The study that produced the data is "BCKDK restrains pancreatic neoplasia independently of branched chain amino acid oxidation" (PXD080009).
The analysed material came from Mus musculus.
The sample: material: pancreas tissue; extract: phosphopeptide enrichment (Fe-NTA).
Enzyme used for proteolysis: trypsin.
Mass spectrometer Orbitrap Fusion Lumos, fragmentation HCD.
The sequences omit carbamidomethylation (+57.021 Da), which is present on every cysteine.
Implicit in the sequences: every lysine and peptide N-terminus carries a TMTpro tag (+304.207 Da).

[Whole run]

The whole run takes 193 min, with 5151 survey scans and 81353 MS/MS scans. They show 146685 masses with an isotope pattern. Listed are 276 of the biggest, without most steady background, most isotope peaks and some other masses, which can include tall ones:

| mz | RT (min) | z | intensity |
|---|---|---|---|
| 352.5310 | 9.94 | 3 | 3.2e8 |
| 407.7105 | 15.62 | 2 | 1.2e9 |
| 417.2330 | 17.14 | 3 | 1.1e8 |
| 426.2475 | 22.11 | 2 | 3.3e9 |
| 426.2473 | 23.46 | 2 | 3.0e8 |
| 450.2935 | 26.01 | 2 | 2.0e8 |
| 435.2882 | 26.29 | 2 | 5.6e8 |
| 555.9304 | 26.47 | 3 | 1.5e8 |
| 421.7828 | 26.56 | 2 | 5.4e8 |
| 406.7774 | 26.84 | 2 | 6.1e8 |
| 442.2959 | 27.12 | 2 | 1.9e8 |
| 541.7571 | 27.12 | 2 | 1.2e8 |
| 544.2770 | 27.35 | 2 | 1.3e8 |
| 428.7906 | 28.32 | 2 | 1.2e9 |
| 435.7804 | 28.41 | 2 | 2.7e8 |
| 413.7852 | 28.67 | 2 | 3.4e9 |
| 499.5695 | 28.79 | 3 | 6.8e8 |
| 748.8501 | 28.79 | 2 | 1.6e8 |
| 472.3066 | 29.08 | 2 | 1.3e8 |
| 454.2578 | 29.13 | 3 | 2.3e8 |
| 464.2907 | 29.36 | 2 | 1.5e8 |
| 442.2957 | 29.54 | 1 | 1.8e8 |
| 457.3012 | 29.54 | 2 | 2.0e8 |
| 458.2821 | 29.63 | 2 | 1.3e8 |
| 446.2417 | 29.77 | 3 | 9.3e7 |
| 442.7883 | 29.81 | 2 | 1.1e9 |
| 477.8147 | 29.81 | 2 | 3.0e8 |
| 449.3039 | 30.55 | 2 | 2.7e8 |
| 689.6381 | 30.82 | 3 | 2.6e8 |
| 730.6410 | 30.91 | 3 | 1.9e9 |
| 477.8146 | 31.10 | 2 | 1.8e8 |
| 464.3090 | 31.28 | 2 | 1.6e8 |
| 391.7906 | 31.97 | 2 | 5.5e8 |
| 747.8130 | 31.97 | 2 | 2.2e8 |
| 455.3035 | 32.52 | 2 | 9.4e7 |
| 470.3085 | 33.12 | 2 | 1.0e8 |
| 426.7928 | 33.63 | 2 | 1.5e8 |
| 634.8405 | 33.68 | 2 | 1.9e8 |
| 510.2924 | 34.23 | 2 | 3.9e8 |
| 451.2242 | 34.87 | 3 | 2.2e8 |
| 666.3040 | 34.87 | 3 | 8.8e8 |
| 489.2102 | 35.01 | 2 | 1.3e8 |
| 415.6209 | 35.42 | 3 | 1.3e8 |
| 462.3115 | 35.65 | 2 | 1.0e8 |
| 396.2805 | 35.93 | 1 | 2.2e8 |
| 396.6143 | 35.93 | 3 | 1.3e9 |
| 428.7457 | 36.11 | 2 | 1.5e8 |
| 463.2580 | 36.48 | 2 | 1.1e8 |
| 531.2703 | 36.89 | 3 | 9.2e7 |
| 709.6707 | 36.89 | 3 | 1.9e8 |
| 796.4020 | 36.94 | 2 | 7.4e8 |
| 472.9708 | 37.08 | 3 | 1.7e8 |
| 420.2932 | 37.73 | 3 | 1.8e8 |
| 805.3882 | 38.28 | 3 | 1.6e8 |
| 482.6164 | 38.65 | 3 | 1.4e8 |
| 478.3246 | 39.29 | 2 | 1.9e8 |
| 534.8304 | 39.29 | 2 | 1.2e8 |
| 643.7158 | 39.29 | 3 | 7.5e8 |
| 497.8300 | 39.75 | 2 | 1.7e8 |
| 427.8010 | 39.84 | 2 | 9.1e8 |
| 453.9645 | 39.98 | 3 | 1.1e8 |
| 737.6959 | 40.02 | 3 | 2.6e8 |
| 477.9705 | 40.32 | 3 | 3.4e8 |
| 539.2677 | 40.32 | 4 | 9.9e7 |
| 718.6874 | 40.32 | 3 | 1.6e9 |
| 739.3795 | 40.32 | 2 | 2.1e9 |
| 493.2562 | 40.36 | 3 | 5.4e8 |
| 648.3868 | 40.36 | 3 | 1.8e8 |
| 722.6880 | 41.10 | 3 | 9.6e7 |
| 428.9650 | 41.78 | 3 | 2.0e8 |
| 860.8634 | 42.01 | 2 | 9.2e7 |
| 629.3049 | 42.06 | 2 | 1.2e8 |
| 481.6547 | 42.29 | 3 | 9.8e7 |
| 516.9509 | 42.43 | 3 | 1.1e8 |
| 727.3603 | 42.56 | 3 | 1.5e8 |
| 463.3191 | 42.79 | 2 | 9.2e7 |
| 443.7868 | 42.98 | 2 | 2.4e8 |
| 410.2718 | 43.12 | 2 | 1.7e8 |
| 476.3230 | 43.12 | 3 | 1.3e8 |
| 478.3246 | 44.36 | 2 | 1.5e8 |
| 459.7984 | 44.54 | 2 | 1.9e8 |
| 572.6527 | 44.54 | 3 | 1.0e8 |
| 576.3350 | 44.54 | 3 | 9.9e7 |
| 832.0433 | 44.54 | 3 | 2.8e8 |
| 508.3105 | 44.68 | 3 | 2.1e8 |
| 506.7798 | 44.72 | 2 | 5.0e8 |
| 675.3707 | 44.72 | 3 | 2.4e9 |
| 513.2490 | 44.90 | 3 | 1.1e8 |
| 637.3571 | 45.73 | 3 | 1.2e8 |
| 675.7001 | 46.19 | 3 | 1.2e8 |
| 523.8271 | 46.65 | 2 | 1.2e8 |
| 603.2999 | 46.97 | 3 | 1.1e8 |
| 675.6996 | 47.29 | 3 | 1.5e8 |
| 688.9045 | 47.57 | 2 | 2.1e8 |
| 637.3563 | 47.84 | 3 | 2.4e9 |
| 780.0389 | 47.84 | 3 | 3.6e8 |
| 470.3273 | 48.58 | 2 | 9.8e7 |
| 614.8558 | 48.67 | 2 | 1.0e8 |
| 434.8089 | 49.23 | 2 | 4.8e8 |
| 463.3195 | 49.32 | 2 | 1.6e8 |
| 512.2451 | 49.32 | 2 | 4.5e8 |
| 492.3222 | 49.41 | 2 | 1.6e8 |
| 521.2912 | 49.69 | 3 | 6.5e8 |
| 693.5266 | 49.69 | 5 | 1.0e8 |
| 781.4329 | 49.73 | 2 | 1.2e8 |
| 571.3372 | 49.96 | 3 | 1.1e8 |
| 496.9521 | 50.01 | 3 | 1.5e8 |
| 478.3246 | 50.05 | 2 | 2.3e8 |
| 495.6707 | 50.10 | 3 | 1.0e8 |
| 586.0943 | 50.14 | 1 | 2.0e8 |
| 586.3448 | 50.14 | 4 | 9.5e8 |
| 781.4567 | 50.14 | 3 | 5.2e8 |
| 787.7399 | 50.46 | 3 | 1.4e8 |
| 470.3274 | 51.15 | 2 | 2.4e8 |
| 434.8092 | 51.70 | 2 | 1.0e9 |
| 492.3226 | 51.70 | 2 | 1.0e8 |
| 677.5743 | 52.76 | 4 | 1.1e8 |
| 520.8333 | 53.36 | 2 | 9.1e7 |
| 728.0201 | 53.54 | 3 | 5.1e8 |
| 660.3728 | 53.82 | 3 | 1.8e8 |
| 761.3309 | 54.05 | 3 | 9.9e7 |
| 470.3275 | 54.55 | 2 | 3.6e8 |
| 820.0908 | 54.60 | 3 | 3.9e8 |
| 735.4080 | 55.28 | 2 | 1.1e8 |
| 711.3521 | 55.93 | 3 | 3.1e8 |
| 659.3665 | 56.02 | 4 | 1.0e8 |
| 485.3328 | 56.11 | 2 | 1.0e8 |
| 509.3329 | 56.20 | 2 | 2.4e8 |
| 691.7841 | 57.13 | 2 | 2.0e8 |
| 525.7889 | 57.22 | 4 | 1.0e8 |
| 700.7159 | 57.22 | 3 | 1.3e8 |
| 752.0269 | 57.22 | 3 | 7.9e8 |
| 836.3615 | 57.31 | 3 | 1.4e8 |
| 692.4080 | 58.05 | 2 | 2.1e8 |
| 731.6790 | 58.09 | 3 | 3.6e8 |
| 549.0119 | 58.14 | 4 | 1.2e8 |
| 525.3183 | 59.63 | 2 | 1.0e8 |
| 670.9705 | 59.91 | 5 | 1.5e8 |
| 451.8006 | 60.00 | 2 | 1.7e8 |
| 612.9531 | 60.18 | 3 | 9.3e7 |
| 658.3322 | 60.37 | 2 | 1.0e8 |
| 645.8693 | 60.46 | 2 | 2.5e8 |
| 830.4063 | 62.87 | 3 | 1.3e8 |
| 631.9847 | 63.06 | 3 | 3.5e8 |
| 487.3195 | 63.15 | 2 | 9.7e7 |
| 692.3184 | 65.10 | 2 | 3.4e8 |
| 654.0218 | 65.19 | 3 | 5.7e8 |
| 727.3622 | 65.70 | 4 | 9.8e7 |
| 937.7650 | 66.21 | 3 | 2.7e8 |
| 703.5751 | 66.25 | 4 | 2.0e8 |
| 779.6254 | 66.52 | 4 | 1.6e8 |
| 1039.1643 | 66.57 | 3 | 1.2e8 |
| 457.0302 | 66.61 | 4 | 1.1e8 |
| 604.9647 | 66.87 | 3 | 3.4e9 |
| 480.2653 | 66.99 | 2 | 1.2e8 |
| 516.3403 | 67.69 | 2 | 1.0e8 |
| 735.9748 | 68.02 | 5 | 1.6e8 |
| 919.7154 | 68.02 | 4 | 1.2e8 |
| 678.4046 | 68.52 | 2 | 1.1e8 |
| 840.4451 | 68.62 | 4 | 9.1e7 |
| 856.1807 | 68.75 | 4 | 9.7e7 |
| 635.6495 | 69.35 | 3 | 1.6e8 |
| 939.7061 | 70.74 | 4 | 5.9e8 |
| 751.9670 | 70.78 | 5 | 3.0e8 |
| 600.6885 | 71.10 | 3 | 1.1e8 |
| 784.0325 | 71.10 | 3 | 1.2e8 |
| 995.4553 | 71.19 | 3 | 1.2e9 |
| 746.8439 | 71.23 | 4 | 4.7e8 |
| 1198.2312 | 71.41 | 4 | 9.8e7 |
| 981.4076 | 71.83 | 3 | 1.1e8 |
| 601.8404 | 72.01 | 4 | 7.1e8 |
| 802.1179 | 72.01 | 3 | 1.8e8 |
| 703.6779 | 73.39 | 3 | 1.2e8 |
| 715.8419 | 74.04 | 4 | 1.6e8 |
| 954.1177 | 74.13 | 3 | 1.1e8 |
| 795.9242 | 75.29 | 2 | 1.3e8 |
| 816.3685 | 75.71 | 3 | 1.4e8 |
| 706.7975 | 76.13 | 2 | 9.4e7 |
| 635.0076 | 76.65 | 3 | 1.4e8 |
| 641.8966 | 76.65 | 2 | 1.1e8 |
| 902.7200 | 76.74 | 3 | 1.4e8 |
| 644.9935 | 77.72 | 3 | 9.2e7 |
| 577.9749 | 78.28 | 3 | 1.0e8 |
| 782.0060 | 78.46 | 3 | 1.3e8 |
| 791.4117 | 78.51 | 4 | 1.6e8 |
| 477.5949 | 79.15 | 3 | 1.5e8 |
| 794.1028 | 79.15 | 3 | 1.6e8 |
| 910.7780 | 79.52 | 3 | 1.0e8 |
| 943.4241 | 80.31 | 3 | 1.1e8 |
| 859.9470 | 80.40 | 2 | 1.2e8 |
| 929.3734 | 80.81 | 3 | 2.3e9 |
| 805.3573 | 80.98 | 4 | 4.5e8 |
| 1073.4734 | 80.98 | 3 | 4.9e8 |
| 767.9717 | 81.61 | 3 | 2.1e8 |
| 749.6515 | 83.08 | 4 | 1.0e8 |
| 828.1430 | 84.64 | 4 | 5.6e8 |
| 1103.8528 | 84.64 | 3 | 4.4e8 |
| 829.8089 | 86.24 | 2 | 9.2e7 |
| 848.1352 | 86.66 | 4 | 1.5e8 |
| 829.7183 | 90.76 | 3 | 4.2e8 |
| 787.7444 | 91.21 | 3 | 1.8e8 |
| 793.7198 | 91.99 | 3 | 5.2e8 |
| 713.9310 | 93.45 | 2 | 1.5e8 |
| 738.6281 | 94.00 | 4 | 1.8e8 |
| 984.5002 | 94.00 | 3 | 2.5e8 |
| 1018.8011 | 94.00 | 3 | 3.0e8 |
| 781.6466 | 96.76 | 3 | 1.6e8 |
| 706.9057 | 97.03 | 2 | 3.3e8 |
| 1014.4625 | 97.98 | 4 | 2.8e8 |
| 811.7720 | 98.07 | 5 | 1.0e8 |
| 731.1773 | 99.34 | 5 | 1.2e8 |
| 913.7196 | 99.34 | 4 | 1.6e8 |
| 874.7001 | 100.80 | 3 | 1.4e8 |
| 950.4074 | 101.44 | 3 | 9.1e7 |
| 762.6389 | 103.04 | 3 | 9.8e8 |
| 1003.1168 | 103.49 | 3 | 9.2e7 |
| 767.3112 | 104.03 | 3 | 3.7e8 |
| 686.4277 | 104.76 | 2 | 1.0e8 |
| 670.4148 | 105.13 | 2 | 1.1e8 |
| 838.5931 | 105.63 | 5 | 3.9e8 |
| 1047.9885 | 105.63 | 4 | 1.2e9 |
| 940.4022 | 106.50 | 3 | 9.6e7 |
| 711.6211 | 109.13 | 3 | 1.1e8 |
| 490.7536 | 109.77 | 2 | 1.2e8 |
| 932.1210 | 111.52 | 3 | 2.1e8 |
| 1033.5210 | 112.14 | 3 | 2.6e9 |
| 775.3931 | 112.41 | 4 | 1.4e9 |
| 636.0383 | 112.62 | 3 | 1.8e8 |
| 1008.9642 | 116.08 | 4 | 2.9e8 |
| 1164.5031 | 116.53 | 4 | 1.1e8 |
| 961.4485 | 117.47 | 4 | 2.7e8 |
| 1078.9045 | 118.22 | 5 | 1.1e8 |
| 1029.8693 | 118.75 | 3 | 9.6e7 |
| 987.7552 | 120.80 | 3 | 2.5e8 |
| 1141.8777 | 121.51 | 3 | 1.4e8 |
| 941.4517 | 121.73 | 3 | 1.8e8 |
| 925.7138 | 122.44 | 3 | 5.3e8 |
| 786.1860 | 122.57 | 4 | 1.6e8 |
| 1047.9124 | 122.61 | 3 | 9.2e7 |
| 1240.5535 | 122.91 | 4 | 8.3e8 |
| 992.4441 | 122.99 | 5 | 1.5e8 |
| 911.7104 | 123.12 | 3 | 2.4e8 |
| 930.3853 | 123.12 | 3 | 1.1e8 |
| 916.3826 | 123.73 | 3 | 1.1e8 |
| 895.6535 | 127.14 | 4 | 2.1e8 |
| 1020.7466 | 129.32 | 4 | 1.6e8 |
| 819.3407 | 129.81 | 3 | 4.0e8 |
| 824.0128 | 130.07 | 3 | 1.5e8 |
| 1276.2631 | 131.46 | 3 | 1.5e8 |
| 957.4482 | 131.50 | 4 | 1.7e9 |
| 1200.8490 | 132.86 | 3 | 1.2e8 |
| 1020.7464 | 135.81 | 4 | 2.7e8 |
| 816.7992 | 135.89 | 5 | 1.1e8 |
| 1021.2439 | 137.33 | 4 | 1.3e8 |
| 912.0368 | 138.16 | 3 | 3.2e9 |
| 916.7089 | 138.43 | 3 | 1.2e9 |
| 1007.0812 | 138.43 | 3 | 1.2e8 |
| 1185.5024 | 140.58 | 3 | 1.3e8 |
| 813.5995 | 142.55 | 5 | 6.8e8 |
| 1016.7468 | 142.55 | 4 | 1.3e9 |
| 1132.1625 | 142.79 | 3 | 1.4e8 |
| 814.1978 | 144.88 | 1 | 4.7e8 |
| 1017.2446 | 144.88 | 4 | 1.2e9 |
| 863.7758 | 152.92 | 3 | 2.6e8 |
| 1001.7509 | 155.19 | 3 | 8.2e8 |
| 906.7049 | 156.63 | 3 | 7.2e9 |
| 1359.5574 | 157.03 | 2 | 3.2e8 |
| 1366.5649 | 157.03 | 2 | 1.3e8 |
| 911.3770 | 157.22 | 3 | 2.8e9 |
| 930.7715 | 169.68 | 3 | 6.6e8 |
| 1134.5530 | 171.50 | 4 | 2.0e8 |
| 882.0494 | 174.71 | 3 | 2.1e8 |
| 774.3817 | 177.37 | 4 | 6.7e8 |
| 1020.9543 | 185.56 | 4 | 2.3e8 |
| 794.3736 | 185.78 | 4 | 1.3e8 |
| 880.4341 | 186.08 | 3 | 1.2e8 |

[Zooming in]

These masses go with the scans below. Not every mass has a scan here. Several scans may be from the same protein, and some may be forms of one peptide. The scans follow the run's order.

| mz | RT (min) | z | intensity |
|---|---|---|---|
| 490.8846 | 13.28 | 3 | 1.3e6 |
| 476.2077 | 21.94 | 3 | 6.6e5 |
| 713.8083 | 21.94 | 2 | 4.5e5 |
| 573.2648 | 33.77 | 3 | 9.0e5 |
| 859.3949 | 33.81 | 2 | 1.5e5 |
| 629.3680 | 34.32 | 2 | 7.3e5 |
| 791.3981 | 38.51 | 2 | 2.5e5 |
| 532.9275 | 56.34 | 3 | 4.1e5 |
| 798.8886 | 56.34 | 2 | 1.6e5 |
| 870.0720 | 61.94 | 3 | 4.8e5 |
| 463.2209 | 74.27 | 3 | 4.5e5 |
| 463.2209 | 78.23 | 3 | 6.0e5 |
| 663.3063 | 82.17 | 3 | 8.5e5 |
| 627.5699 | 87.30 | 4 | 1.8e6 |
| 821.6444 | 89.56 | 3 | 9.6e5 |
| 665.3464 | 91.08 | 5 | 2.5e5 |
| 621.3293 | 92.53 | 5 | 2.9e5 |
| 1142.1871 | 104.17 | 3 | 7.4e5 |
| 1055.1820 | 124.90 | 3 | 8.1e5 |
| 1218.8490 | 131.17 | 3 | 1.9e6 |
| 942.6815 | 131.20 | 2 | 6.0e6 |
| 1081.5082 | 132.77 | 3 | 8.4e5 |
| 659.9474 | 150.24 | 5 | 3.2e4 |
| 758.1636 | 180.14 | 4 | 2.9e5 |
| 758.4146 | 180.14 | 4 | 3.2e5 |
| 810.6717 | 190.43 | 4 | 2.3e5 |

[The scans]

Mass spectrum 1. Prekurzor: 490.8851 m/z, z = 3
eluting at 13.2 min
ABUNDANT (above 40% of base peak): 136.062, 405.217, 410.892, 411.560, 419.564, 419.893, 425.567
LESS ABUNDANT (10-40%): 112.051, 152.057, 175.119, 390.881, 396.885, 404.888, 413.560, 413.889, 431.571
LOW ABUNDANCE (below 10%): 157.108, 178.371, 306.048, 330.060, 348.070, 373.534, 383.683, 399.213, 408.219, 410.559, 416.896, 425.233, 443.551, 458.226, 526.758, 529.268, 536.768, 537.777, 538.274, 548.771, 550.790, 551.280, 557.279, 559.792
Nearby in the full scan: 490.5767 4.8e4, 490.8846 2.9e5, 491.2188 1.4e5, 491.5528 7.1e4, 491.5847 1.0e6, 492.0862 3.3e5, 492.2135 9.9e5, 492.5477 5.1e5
Ions assigned: 175.119 y1 +R, 157.108 y1-H2O, 557.279 y4-H2O, 458.226 prec-H3PO4³⁺
First choice: S(ph)TS(ph)RDRER (confidence 0.25); alternatively S(ph)T(ph)SRDRER (confidence 0.20); alternatively ST(ph)S(ph)RDRER (confidence 0.10)
The peaks do not settle the modification site.
From: U4/U6.U5 small nuclear ribonucleoprotein 27 kDa protein (Snrnp27, Q8K194), if the peptide is right

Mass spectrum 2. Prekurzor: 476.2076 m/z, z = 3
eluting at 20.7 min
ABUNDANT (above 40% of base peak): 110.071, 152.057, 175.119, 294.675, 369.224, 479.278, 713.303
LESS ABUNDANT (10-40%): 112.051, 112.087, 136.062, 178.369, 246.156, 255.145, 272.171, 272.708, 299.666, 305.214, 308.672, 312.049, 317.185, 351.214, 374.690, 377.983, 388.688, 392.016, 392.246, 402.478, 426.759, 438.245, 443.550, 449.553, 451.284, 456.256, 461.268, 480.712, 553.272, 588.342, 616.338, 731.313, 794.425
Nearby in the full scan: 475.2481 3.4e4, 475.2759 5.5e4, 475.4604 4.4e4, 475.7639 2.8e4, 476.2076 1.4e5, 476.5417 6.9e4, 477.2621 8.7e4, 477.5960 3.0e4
Ions assigned: 175.119 y1 +R, 272.171 y2 +P, 369.224 y3 +P, 392.246 b1 +S, 479.278 b2 +S, 616.338 b3 +H, 308.672 b3²⁺, 388.688 b4²⁺ +C, 255.145 y2-NH3, 351.214 y3-H2O, 438.245 y4-H3PO4, 553.272 y5-H3PO4, 713.303 y6-H3PO4, 461.268 b2-H2O, 299.666 b3-H2O²⁺, 480.712 b6-H3PO4²⁺, 451.284 a2, 588.342 a3, 443.550 prec-H3PO4³⁺, 110.071 H immonium, 112.087 R-NH3 immonium, 305.214 whole tag
First choice: SSHCDS(ph)PPR (confidence 0.99)
From: BCL2/adenovirus E1B 19 kDa protein-interacting protein 3 (Bnip3, O55003)

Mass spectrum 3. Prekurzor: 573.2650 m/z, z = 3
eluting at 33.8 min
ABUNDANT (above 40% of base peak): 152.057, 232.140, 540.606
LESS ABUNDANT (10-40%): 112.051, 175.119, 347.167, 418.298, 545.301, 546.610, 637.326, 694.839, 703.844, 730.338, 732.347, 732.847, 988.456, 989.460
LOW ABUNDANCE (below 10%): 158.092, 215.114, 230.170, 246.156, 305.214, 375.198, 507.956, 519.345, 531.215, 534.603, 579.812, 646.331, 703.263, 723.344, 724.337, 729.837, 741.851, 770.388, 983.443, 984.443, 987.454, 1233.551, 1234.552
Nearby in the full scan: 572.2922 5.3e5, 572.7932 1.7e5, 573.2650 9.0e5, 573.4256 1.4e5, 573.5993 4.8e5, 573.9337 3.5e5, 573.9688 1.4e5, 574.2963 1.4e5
Ions assigned: 175.119 y1 +R, 232.140 y2 +G, 347.167 y3 +D, 418.298 b1 +L, 519.345 b2 +T, 545.301 b7²⁺, 158.092 y1-NH3, 215.114 y2-NH3, 531.215 y5-H3PO4, 703.263 y7-H3PO4, 579.812 b8-H3PO4²⁺, 637.326 b9-H3PO4²⁺, 694.839 b10-H3PO4²⁺, 723.344 b11-H3PO4²⁺, 540.606 prec-H3PO4³⁺, 305.214 whole tag
First choice: LTQNRGDS(ph)DDGR (confidence 0.99)
From: Protein Njmu-R1 (Q9CYI0)

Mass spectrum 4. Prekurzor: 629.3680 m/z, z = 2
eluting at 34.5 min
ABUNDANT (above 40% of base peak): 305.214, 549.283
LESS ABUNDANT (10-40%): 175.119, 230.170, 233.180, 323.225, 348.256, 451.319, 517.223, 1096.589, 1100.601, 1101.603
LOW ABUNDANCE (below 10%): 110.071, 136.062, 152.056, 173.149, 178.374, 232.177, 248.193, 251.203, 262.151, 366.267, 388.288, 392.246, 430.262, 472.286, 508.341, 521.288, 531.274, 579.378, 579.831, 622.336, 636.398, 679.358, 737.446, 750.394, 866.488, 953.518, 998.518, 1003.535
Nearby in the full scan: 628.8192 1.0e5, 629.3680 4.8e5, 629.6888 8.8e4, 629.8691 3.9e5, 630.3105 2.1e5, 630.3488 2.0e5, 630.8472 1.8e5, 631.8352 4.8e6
Ions assigned: 451.319 y1 +K, 508.341 y2 +G, 579.378 y3 +A, 636.398 y4 +G, 737.446 y5 +T, 866.488 y6 +E, 392.246 b1 +S, 521.288 b2 +E, 622.336 b3 +T, 679.358 b4 +G, 750.394 b5 +A, 305.214 whole tag
First choice: SETGAGK (confidence 0.90)
From: Tubulin alpha-1C chain (Tuba1c, P68373) (or a close relative)

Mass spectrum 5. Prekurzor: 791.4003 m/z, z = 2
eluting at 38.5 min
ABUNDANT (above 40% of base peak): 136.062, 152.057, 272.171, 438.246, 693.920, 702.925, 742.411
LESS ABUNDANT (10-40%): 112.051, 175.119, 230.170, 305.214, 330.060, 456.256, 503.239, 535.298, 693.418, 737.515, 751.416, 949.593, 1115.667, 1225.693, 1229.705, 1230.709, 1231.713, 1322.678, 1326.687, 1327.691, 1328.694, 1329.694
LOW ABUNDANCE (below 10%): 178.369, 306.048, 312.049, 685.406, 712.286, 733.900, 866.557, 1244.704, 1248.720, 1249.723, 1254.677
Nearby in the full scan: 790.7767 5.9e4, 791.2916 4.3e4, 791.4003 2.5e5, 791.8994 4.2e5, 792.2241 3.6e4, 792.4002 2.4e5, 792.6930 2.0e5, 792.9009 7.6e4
Ions assigned: 175.119 y1 +R, 737.515 b1 +K, 866.557 b2 +E, 503.239 y4-H3PO4, 742.411 prec-H3PO4²⁺, 305.214 whole tag
First choice: KEDS(ph)CVR (confidence 0.65)
From: Complement component receptor 1-like protein (Cr1l, Q64735), if the peptide is right

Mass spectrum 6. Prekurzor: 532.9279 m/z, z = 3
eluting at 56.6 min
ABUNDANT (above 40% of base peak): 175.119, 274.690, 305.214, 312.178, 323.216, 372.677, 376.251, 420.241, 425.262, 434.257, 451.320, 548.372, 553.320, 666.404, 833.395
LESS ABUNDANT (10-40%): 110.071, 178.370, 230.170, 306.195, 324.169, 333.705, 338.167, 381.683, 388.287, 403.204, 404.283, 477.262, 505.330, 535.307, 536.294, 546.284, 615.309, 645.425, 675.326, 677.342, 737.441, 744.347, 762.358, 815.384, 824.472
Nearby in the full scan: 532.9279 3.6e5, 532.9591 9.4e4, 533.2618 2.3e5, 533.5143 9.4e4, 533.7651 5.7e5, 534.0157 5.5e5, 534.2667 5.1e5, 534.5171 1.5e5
Ions assigned: 175.119 y1 +R, 312.178 y2 +H, 425.262 y3 +I, 553.320 y4 +Q, 666.404 y5 +L, 333.705 y5²⁺, 737.441 y6 +A, 824.472 y7 +S, 420.241 b1 +N(deam), 477.262 b2 +G, 535.307 y4-H2O, 536.294 y4-NH3, 546.284 b3-H3PO4, 675.326 b4-H3PO4, 762.358 b5-H3PO4, 833.395 b6-H3PO4, 110.071 H immonium, 305.214 whole tag
First choice: N(deam)GS(ph)ESALQIHR (confidence 0.90)
From: Vasoactive intestinal polypeptide receptor 2 (Vipr2, P41588)

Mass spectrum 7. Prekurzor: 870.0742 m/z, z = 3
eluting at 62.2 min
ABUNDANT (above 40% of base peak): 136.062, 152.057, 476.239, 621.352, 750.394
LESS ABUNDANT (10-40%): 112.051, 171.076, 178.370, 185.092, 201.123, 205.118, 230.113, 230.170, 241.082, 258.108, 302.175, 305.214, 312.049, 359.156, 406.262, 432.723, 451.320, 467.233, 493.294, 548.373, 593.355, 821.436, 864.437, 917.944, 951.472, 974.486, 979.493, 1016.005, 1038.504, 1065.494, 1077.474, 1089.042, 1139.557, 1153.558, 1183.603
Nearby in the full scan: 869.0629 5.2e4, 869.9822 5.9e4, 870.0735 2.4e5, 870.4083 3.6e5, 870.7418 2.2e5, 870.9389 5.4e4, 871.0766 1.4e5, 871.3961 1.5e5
Ions assigned: 205.118 y2 +VS, 406.262 b1 +T, 493.294 b2 +S, 621.352 b3 +Q, 750.394 b4 +E, 864.437 b5 +N, 951.472 b6 +S, 1038.504 b7 +S, 1139.557 b8 +T, 1183.603 y11-H2O, 917.944 b15-H3PO4²⁺, 974.486 b16-H3PO4²⁺, 1065.494 b17-NH3²⁺, 1089.042 b18-H3PO4²⁺, 1153.558 b19-H3PO4²⁺, 593.355 a3, 201.123 int. SL, 230.113 int. TQ, 258.108 int. QE, 359.156 int. TQE, 305.214 whole tag
First choice: TSQENSSTTS(ph)PARNSLTQEVS (confidence 0.50); alternatively TSQENSSTTSPARNS(ph)LTQEVS (confidence 0.45)
The peaks do not settle the modification site.
From: Complement component receptor 1-like protein (Cr1l, Q64735)

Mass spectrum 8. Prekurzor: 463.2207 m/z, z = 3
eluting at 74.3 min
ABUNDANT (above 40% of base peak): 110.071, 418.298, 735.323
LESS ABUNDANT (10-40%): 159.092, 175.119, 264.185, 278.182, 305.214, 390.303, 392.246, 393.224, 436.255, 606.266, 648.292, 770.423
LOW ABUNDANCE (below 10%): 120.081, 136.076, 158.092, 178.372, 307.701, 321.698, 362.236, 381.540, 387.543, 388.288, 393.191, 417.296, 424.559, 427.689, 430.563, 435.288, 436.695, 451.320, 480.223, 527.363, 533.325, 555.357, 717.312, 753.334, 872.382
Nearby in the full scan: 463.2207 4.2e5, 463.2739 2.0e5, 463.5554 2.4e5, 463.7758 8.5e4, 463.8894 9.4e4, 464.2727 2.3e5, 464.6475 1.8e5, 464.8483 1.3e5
Ions assigned: 175.119 y1 +R, 393.191 y3 +MS, 418.298 b1 +L, 555.357 b2 +H, 278.182 b2²⁺, 321.698 b3²⁺ +S, 158.092 y1-NH3, 648.292 y5-H3PO4, 735.323 y6-H3PO4, 872.382 y7-H3PO4, 436.695 y7-H3PO4²⁺, 390.303 a1, 527.363 a2, 430.563 prec-H3PO4³⁺, 110.071 H immonium, 159.092 W immonium, 305.214 whole tag
First choice: LHSWS(ph)MSR (confidence 0.85); alternatively LHS(ph)WSMSR (confidence 0.05)
The peaks do not settle the modification site.
From: Vasoactive intestinal polypeptide receptor 2 (Vipr2, P41588)

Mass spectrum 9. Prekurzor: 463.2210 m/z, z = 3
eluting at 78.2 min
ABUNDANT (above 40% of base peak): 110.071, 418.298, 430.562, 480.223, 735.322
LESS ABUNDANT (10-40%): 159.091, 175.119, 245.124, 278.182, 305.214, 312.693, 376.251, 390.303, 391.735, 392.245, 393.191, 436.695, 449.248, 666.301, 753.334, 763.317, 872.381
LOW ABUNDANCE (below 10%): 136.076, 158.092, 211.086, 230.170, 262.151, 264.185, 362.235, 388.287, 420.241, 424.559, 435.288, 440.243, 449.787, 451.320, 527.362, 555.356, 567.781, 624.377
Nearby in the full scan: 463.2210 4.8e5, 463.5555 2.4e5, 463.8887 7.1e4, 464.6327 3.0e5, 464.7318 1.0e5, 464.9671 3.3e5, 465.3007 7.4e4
Same precursor as scan 8, but 4 min later. A modification may sit on another residue here, which would move the fragments between the two sites. Shared peaks include that scan's b1, b2, b2²⁺, y1 and y3.
Ions assigned: 175.119 y1 +R, 262.151 y2 +S, 393.191 y3 +M, 480.223 y4 +S, 666.301 y5 +W, 418.298 b1 +L, 555.356 b2 +H, 278.182 b2²⁺, 158.092 y1-NH3, 245.124 y2-NH3, 735.322 y6-H3PO4, 872.381 y7-H3PO4, 436.695 y7-H3PO4²⁺, 624.377 b3-H3PO4, 312.693 b3-H3PO4²⁺, 449.248 b5-H3PO4²⁺, 390.303 a1, 527.362 a2, 430.562 prec-H3PO4³⁺, 110.071 H immonium, 159.091 W immonium, 305.214 whole tag
First choice: LHS(ph)WSMSR (confidence 0.99)
From: Vasoactive intestinal polypeptide receptor 2 (Vipr2, P41588)

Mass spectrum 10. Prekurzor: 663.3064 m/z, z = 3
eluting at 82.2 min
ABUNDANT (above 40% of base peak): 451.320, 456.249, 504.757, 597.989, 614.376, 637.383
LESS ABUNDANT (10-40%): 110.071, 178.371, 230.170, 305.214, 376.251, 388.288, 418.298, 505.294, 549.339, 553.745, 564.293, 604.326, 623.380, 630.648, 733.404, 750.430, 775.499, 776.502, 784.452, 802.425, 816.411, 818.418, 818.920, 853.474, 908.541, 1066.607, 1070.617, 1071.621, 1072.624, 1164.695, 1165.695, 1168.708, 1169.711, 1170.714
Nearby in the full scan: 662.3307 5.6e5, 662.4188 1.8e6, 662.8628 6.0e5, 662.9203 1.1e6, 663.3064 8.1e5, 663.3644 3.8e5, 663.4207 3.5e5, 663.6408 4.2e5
Ions assigned: 451.320 y1 +K, 637.383 y3 +GE, 784.452 y4 +F, 376.251 b1 +A, 505.294 b2 +E, 733.404 b4 +ID, 853.474 y5-H3PO4, 802.425 b5-H3PO4, 553.745 b7-H3PO4²⁺, 630.648 prec-H3PO4³⁺, 110.071 H immonium, 305.214 whole tag
First choice: AEIDS(ph)HS(ph)FGEK (confidence 0.99)
From: BCL2/adenovirus E1B 19 kDa protein-interacting protein 3 (Bnip3, O55003)

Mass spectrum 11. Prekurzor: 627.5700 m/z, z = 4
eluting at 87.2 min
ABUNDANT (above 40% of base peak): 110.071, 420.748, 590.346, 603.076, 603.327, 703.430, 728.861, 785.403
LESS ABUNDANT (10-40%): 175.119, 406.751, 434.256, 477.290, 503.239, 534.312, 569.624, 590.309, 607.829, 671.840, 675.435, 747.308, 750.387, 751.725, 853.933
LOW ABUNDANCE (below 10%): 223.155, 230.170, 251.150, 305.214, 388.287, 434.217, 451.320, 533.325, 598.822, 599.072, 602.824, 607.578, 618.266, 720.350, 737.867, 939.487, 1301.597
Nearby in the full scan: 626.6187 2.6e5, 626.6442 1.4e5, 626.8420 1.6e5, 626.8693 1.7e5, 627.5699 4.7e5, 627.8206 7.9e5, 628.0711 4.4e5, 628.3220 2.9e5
Ions assigned: 175.119 y1 +R, 434.217 y3 +CV, 434.256 b1 +E, 533.325 b2 +V, 590.346 b3 +G, 703.430 b4 +I, 420.748 b5²⁺ +H, 477.290 b6²⁺ +L, 534.312 b7²⁺ +N, 503.239 y4-H3PO4, 618.266 y5-H3PO4, 747.308 y6-H3PO4, 590.309 y7-H3PO4²⁺, 671.840 y8-H3PO4²⁺, 728.861 y9-H3PO4²⁺, 785.403 y10-H3PO4²⁺, 853.933 y11-H3PO4²⁺, 675.435 a4, 603.076 prec-H3PO4⁴⁺, 223.155 int. IH-CO, 251.150 int. IH, 110.071 H immonium, 305.214 whole tag, 603.327 prec-H3PO4⁴⁺ iso1
First choice: EVGIHLNYKEDS(ph)CVR (confidence 0.99)
From: Complement component receptor 1-like protein (Cr1l, Q64735)

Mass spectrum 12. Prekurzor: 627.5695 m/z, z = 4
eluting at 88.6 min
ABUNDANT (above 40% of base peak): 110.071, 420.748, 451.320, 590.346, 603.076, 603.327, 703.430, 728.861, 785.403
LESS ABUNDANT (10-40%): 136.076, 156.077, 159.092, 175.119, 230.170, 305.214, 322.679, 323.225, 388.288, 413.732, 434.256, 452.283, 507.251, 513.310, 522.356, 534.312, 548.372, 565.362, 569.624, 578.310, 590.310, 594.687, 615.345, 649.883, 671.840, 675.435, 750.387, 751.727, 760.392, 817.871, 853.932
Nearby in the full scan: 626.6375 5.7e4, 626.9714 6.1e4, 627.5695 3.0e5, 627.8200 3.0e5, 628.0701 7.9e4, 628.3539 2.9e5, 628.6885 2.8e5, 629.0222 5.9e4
The same precursor as scan 11. Recurring here: that scan's b1, b3, b4, b5²⁺, b7²⁺ and y1.
Ions assigned: 175.119 y1 +R, 434.256 b1 +E, 590.346 b3 +VG, 703.430 b4 +I, 420.748 b5²⁺ +H, 534.312 b7²⁺ +LN, 590.310 y7-H3PO4²⁺, 671.840 y8-H3PO4²⁺, 728.861 y9-H3PO4²⁺, 785.403 y10-H3PO4²⁺, 853.932 y11-H3PO4²⁺, 675.435 a4, 603.076 prec-H3PO4⁴⁺, 110.071 H immonium, 136.076 Y immonium, 305.214 whole tag, 603.327 prec-H3PO4⁴⁺ iso1
First choice: EVGIHLNYKEDS(ph)CVR (confidence 0.99)
From: Complement component receptor 1-like protein (Cr1l, Q64735)

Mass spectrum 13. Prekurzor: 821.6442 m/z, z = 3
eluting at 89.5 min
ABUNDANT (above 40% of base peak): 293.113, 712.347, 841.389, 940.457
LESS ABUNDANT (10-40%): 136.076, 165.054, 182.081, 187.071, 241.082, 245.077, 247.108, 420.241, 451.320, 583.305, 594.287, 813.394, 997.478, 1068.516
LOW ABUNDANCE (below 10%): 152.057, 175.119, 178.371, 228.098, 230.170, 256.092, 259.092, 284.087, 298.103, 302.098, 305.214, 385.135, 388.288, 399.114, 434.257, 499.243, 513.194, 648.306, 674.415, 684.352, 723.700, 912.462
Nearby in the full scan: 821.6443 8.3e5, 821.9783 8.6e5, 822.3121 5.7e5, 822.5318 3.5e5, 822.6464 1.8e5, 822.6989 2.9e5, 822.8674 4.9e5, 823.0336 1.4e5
Ions assigned: 182.081 y1 +Y, 420.241 b1 +D, 583.305 b2 +Y, 712.347 b3 +E, 841.389 b4 +E, 940.457 b5 +V, 997.478 b6 +G, 1068.516 b7 +A, 293.113 y2-H2O, 684.352 a3, 813.394 a4, 912.462 a5, 187.071 int. AD, 241.082 int. EE-H2O, 245.077 int. DE, 259.092 int. EE, 284.087 int. EGD-H2O, 302.098 int. EGD, 136.076 Y immonium, 305.214 whole tag
First choice: DYEEVGADS(ph)AEGDDEGEEY (confidence 0.90)
From: Tubulin alpha-1C chain (Tuba1c, P68373)

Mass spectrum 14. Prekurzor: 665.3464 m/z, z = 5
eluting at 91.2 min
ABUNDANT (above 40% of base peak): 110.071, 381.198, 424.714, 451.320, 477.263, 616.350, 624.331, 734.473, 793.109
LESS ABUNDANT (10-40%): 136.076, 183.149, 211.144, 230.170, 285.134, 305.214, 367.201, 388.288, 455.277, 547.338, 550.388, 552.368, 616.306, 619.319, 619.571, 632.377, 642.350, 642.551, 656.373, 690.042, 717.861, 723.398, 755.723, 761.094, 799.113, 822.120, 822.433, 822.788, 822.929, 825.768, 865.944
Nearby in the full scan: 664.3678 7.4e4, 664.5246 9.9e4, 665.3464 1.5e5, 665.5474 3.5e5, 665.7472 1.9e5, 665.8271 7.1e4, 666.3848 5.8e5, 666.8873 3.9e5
Ions assigned: 451.320 y1 +K, 550.388 y2 +V, 734.473 y4 +PS, 799.113 y19³⁺, 477.263 b2 +GD, 624.331 b3 +F, 381.198 b4²⁺ +H, 822.929 y12-H2O²⁺, 183.149 int. PI-CO, 211.144 int. PI, 285.134 int. FH, 110.071 H immonium, 305.214 whole tag
First choice: GDFHS(ph)PIVLGRPPNTEDRESPSVK (confidence 0.50); alternatively GDFHSPIVLGRPPNTEDRES(ph)PSVK (confidence 0.35)
The peaks do not settle the modification site.
From: Myocyte-specific enhancer factor 2A (Mef2a, Q60929)

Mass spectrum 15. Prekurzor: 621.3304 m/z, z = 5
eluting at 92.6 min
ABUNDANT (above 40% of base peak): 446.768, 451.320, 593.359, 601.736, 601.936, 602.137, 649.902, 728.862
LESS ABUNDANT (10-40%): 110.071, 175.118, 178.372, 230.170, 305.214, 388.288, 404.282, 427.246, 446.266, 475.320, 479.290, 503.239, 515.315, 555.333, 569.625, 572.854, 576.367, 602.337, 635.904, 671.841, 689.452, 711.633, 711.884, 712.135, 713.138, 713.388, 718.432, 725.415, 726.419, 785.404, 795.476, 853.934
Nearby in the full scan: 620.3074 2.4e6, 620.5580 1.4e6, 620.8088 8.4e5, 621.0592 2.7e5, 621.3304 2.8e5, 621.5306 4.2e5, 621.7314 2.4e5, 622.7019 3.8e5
Ions assigned: 175.118 y1 +R, 515.315 b3²⁺ +YKE, 593.359 b5²⁺ +VG, 649.902 b6²⁺ +I, 718.432 b7²⁺ +H, 479.290 b7³⁺, 503.239 y4-H3PO4, 671.841 y8-H3PO4²⁺, 728.862 y9-H3PO4²⁺, 785.404 y10-H3PO4²⁺, 853.934 y11-H3PO4²⁺, 601.736 prec-H3PO4⁵⁺, 725.415 int. YKE, 110.071 H immonium, 305.214 whole tag, 601.936 prec-H3PO4⁵⁺ iso1, 602.137 prec-H3PO4⁵⁺ iso2, 602.337 prec-H3PO4⁵⁺ iso3
First choice: YKEVGIHLNYKEDS(ph)CVR (confidence 0.99)
From: Complement component receptor 1-like protein (Cr1l, Q64735)

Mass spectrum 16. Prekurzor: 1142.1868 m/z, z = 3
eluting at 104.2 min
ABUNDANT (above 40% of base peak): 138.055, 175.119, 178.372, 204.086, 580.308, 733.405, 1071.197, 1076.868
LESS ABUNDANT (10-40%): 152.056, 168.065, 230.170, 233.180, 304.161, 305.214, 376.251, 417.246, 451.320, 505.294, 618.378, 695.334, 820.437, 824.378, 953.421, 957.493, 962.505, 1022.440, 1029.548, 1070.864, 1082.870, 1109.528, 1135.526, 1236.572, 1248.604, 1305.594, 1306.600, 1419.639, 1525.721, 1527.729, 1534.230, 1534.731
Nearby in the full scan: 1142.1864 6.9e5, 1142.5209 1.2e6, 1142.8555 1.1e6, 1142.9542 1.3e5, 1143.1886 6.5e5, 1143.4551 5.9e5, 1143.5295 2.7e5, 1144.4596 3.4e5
Ions assigned: 175.119 y1 +R, 304.161 y2 +E, 417.246 y3 +I, 580.308 y4 +Y, 695.334 y5 +D, 824.378 y6 +E, 953.421 y7 +E, 376.251 b1 +A, 505.294 b2 +E, 618.378 b3 +I, 733.405 b4 +D, 820.437 b5 +S, 957.493 b6 +H, 962.505 b12²⁺, 1236.572 b16²⁺, 1022.440 y8-H3PO4, 1135.526 y9-H3PO4, 1109.528 prec-H3PO4³⁺, 305.214 whole tag
First choice: AEIDSHSFGEKNS(ph)TLS(ph)EEDYIER (confidence 0.35); alternatively AEIDSHSFGEKNST(ph)LS(ph)EEDYIER (confidence 0.35); alternatively AEIDSHS(ph)FGEKNSTLS(ph)EEDYIER (confidence 0.30)
The peaks do not settle the modification site.
From: BCL2/adenovirus E1B 19 kDa protein-interacting protein 3 (Bnip3, O55003)

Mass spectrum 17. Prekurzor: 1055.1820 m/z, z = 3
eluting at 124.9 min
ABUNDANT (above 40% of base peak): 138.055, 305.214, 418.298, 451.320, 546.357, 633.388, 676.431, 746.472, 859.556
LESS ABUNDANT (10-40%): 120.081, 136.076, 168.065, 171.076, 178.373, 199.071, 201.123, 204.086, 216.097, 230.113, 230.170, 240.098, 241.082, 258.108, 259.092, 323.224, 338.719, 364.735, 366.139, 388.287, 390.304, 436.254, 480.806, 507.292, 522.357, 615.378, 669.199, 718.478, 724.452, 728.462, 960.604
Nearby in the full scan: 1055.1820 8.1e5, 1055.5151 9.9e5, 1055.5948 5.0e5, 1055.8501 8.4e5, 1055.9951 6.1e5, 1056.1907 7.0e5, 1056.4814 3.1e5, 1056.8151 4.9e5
Ions assigned: 418.298 b1 +L, 546.357 b2 +Q, 633.388 b3 +S, 746.472 b4 +L, 859.556 b5 +L, 960.604 b6 +T, 615.378 b3-H2O, 728.462 b4-H2O, 390.304 a1, 718.478 a4, 305.214 whole tag
First choice: LQSLLTSQEN(deam)S(ph)STTSPARNSLTQEVS (confidence 0.25); alternatively LQSLLTSQENS(ph)STTSPARN(deam)SLTQEVS (confidence 0.15); alternatively LQSLLTS(ph)QENSSTTSPARNSLTQEVS selected as M+1 (confidence 0.05)
From: Complement component receptor 1-like protein (Cr1l, Q64735), if the peptide is right

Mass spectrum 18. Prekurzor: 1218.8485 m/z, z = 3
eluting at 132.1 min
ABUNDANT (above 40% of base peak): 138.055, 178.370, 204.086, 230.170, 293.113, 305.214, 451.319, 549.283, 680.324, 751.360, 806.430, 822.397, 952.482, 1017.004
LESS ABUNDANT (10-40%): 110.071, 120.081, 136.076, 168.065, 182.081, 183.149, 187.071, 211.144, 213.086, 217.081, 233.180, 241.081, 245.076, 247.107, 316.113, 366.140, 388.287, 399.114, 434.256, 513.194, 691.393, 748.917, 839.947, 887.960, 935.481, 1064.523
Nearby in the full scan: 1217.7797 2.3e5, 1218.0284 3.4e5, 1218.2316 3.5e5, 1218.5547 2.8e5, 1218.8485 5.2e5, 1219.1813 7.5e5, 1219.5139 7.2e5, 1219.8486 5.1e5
Ions assigned: 182.081 y1 +Y, 434.256 b1 +E, 549.283 b2 +D, 680.324 b3 +M, 751.360 b4 +A, 822.397 b5 +A, 935.481 b6 +L, 1064.523 b7 +E, 748.917 b8²⁺ +K, 806.430 b9²⁺ +D, 887.960 b10²⁺ +Y, 952.482 b11²⁺ +E, 1017.004 b12²⁺ +E, 293.113 y2-H2O, 187.071 int. AD, 217.081 int. DE-CO, 245.076 int. DE, 316.113 int. EGE, 136.076 Y immonium, 305.214 whole tag
First choice: EDMAALEKDYEEVGADS(ph)AEGDDEGEEY (confidence 0.95)
From: Tubulin alpha-1C chain (Tuba1c, P68373)

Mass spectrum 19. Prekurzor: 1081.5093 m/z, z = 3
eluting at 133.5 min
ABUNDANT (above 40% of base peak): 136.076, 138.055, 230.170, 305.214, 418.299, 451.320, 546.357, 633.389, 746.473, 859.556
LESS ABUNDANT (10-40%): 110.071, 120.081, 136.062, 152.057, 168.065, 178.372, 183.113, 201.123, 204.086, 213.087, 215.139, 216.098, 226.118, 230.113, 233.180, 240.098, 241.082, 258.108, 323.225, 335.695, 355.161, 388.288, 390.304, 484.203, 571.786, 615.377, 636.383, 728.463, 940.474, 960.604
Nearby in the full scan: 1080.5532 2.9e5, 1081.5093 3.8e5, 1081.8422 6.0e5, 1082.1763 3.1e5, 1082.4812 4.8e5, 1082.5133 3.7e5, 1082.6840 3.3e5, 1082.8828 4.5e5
Ions assigned: 418.299 b1 +L, 546.357 b2 +Q, 633.389 b3 +S, 746.473 b4 +L, 859.556 b5 +L, 960.604 b6 +T, 615.377 b3-H2O, 728.463 b4-H2O, 390.304 a1, 305.214 whole tag
First choice: LQSLLTS(ph)QENSSTTS(ph)PARNSLTQEVS (confidence 0.15); alternatively LQSLLTS(ph)QENSSTTSPARNS(ph)LTQEVS (confidence 0.10); alternatively LQSLLTS(ph)QENSSTTSPARNSLT(ph)QEVS (confidence 0.05)
The peaks do not settle the modification site.
From: Complement component receptor 1-like protein (Cr1l, Q64735), if the peptide is right

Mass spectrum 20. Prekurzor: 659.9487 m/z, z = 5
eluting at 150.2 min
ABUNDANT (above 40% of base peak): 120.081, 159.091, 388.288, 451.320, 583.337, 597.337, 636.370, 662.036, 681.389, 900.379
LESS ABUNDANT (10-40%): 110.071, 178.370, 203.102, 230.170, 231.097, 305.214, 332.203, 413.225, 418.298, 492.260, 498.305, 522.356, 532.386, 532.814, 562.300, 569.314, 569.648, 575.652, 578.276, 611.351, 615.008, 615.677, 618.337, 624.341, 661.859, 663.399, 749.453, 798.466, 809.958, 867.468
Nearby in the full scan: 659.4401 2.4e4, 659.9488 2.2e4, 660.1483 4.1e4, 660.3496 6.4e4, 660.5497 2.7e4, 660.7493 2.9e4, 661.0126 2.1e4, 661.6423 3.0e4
Ions assigned: 413.225 y3 +HTR, 900.379 y7, 798.466 b4, 624.341 b10³⁺, 662.036 b11³⁺ +L, 110.071 H immonium, 120.081 F immonium, 159.091 W immonium, 305.214 whole tag
First choice: GIWHNYDKTFLIWINEEDHTR (confidence 0.90)
From: Creatine kinase S-type, mitochondrial (Ckmt2, Q6P8J7)

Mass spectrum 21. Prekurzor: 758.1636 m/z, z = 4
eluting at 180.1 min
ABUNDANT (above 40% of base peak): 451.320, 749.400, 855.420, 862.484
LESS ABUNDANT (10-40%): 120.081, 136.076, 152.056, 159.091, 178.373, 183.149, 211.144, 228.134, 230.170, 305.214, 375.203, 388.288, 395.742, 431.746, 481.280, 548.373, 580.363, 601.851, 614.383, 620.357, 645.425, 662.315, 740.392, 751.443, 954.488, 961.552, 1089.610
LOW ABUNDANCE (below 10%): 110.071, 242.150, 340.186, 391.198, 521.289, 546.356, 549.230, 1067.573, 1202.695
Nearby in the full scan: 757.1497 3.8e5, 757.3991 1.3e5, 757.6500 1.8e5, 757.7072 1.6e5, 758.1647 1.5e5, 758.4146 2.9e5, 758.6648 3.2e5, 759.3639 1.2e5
Ions assigned: 451.320 y1 +K, 580.363 y2 +E, 740.392 y3 +C, 855.420 y4 +D, 954.488 y5 +V, 1067.573 y6 +L, 521.289 b2 +SE, 620.357 b3 +V, 749.400 b4 +E, 862.484 b5 +L, 961.552 b6 +V, 1089.610 b7 +Q, 1202.695 b8 +I, 228.134 int. VQ, 242.150 int. QI, 391.198 int. NYL, 136.076 Y immonium, 305.214 whole tag
First choice: SEVELVQIVIDGVNYLVDCEK (confidence 0.99)
From: Creatine kinase S-type, mitochondrial (Ckmt2, Q6P8J7)

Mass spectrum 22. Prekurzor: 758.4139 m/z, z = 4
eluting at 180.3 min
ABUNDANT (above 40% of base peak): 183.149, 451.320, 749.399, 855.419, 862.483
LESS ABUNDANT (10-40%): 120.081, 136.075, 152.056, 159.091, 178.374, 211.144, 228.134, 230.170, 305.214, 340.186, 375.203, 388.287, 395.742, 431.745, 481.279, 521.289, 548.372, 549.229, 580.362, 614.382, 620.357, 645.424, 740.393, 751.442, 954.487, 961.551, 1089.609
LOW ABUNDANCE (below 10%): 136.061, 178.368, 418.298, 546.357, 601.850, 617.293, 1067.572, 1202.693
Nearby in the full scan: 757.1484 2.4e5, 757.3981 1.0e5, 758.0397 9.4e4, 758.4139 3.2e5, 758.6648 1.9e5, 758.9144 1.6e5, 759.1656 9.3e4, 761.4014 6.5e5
Ions assigned: 451.320 y1 +K, 580.362 y2 +E, 740.393 y3 +C, 855.419 y4 +D, 954.487 y5 +V, 1067.572 y6 +L, 521.289 b2 +SE, 620.357 b3 +V, 749.399 b4 +E, 862.483 b5 +L, 961.551 b6 +V, 1089.609 b7 +Q, 1202.693 b8 +I, 228.134 int. VQ, 136.075 Y immonium, 305.214 whole tag
First choice: SEVELVQIVIDGVNYLVDCEK selected as M+1 (confidence 0.98)
From: Creatine kinase S-type, mitochondrial (Ckmt2, Q6P8J7)

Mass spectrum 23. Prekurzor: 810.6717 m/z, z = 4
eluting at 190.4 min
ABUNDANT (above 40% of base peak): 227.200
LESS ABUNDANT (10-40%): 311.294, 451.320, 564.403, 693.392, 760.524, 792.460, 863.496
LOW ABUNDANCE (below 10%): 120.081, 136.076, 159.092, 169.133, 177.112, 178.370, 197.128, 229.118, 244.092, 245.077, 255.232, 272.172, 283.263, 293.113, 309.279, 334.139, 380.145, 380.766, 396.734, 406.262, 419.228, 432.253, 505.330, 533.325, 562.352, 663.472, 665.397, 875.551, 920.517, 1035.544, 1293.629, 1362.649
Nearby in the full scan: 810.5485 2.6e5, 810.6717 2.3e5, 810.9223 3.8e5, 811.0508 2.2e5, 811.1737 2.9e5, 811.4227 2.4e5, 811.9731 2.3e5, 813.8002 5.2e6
Ions assigned: 451.320 y1 +K, 564.403 y2 +I, 663.472 y3 +V, 760.524 y4 +P, 380.766 y4²⁺, 875.551 y5 +D, 406.262 b1 +T, 505.330 b2 +V, 562.352 b3 +G, 693.392 b4 +M, 792.460 b5 +V, 863.496 b6 +A, 920.517 b7 +G, 1035.544 b8 +D, 1293.629 b10 +EE, 1362.649 b11-H2O, 665.397 a4, 169.133 int. PV-CO, 197.128 int. PV, 229.118 int. EV, 244.092 int. AGD, 245.077 int. DE, 293.113 int. YE, 334.139 int. FAD, 380.145 int. ESY, 120.081 F immonium, 136.076 Y immonium
First choice: TVGMVAGDEESYEVFADLFDPVIK (confidence 0.99)
From: Creatine kinase S-type, mitochondrial (Ckmt2, Q6P8J7)

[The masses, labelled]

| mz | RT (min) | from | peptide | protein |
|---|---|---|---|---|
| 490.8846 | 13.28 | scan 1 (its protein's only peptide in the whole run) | S(ph)TS(ph)RDRER (only a guess) | Snrnp27, if the peptide is right (rests on one peptide) |
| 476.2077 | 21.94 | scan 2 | SSHCDS(ph)PPR | Bnip3 |
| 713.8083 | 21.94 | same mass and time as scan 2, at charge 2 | SSHCDS(ph)PPR | Bnip3 |
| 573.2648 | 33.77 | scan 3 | LTQNRGDS(ph)DDGR | Protein Njmu-R1 (Q9CYI0) |
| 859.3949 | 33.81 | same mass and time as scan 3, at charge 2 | LTQNRGDS(ph)DDGR | Protein Njmu-R1 (Q9CYI0) |
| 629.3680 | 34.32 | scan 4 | SETGAGK | Tuba1c (or a close relative) |
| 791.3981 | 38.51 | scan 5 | KEDS(ph)CVR (uncertain) | Cr1l, if the peptide is right |
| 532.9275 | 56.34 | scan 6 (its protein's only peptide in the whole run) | N(deam)GS(ph)ESALQIHR | Vipr2 (rests on one peptide) |
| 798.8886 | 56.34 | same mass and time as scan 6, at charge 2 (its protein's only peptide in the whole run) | N(deam)GS(ph)ESALQIHR | Vipr2 (rests on one peptide) |
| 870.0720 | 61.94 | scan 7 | TSQENSSTTS(ph)PARNSLTQEVS (site uncertain) | Cr1l |
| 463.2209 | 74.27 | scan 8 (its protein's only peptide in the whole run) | LHSWS(ph)MSR (site uncertain) | Vipr2 (rests on one peptide) |
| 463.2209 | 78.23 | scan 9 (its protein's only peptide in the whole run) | LHS(ph)WSMSR | Vipr2 (rests on one peptide) |
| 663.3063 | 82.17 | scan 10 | AEIDS(ph)HS(ph)FGEK | Bnip3 |
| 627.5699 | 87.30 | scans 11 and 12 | EVGIHLNYKEDS(ph)CVR | Cr1l |
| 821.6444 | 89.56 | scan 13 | DYEEVGADS(ph)AEGDDEGEEY | Tuba1c |
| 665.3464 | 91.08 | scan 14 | GDFHS(ph)PIVLGRPPNTEDRESPSVK (site uncertain) | Mef2a |
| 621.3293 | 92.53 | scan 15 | YKEVGIHLNYKEDS(ph)CVR | Cr1l |
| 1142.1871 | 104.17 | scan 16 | AEIDSHSFGEKNS(ph)TLS(ph)EEDYIER (site uncertain) | Bnip3 |
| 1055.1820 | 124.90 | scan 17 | LQSLLTSQEN(deam)S(ph)STTSPARNSLTQEVS (only a guess) | Cr1l, if the peptide is right |
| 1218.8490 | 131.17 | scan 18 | EDMAALEKDYEEVGADS(ph)AEGDDEGEEY | Tuba1c |
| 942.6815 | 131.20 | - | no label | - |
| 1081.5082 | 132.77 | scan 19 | LQSLLTS(ph)QENSSTTS(ph)PARNSLTQEVS (only a guess) | Cr1l, if the peptide is right |
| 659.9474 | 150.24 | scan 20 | GIWHNYDKTFLIWINEEDHTR | Ckmt2 |
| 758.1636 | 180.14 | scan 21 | SEVELVQIVIDGVNYLVDCEK | Ckmt2 |
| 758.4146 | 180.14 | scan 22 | SEVELVQIVIDGVNYLVDCEK selected as M+1 | Ckmt2 |
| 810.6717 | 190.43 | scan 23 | TVGMVAGDEESYEVFADLFDPVIK | Ckmt2 |

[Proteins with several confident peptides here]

- Scans 2, 10 and 16: 3 peptides of BCL2/adenovirus E1B 19 kDa protein-interacting protein 3 (Bnip3, O55003). These scans cover residues 55-63 and 73-95 of its 187 residues.
- Scans 4, 13 and 18: 3 peptides of Tubulin alpha-1C chain (Tuba1c, P68373). These scans cover residues 54-60 and 423-449 of its 449 residues. 1 of the peptides could also come from a close relative.
- Scans 6, 8 and 9: 2 peptides of Vasoactive intestinal polypeptide receptor 2 (Vipr2, P41588). These scans cover residues 404-422 of its 437 residues.
- Scans 7, 11, 12 and 15: 3 peptides of Complement component receptor 1-like protein (Cr1l, Q64735). These scans cover residues 441-457 and 463-483 of its 483 residues. Scans 5, 17 and 19 may belong here too.
- Scans 20, 21, 22 and 23: 3 peptides of Creatine kinase S-type, mitochondrial (Ckmt2, Q6P8J7). These scans cover residues 105-128, 250-270 and 379-399 of its 419 residues.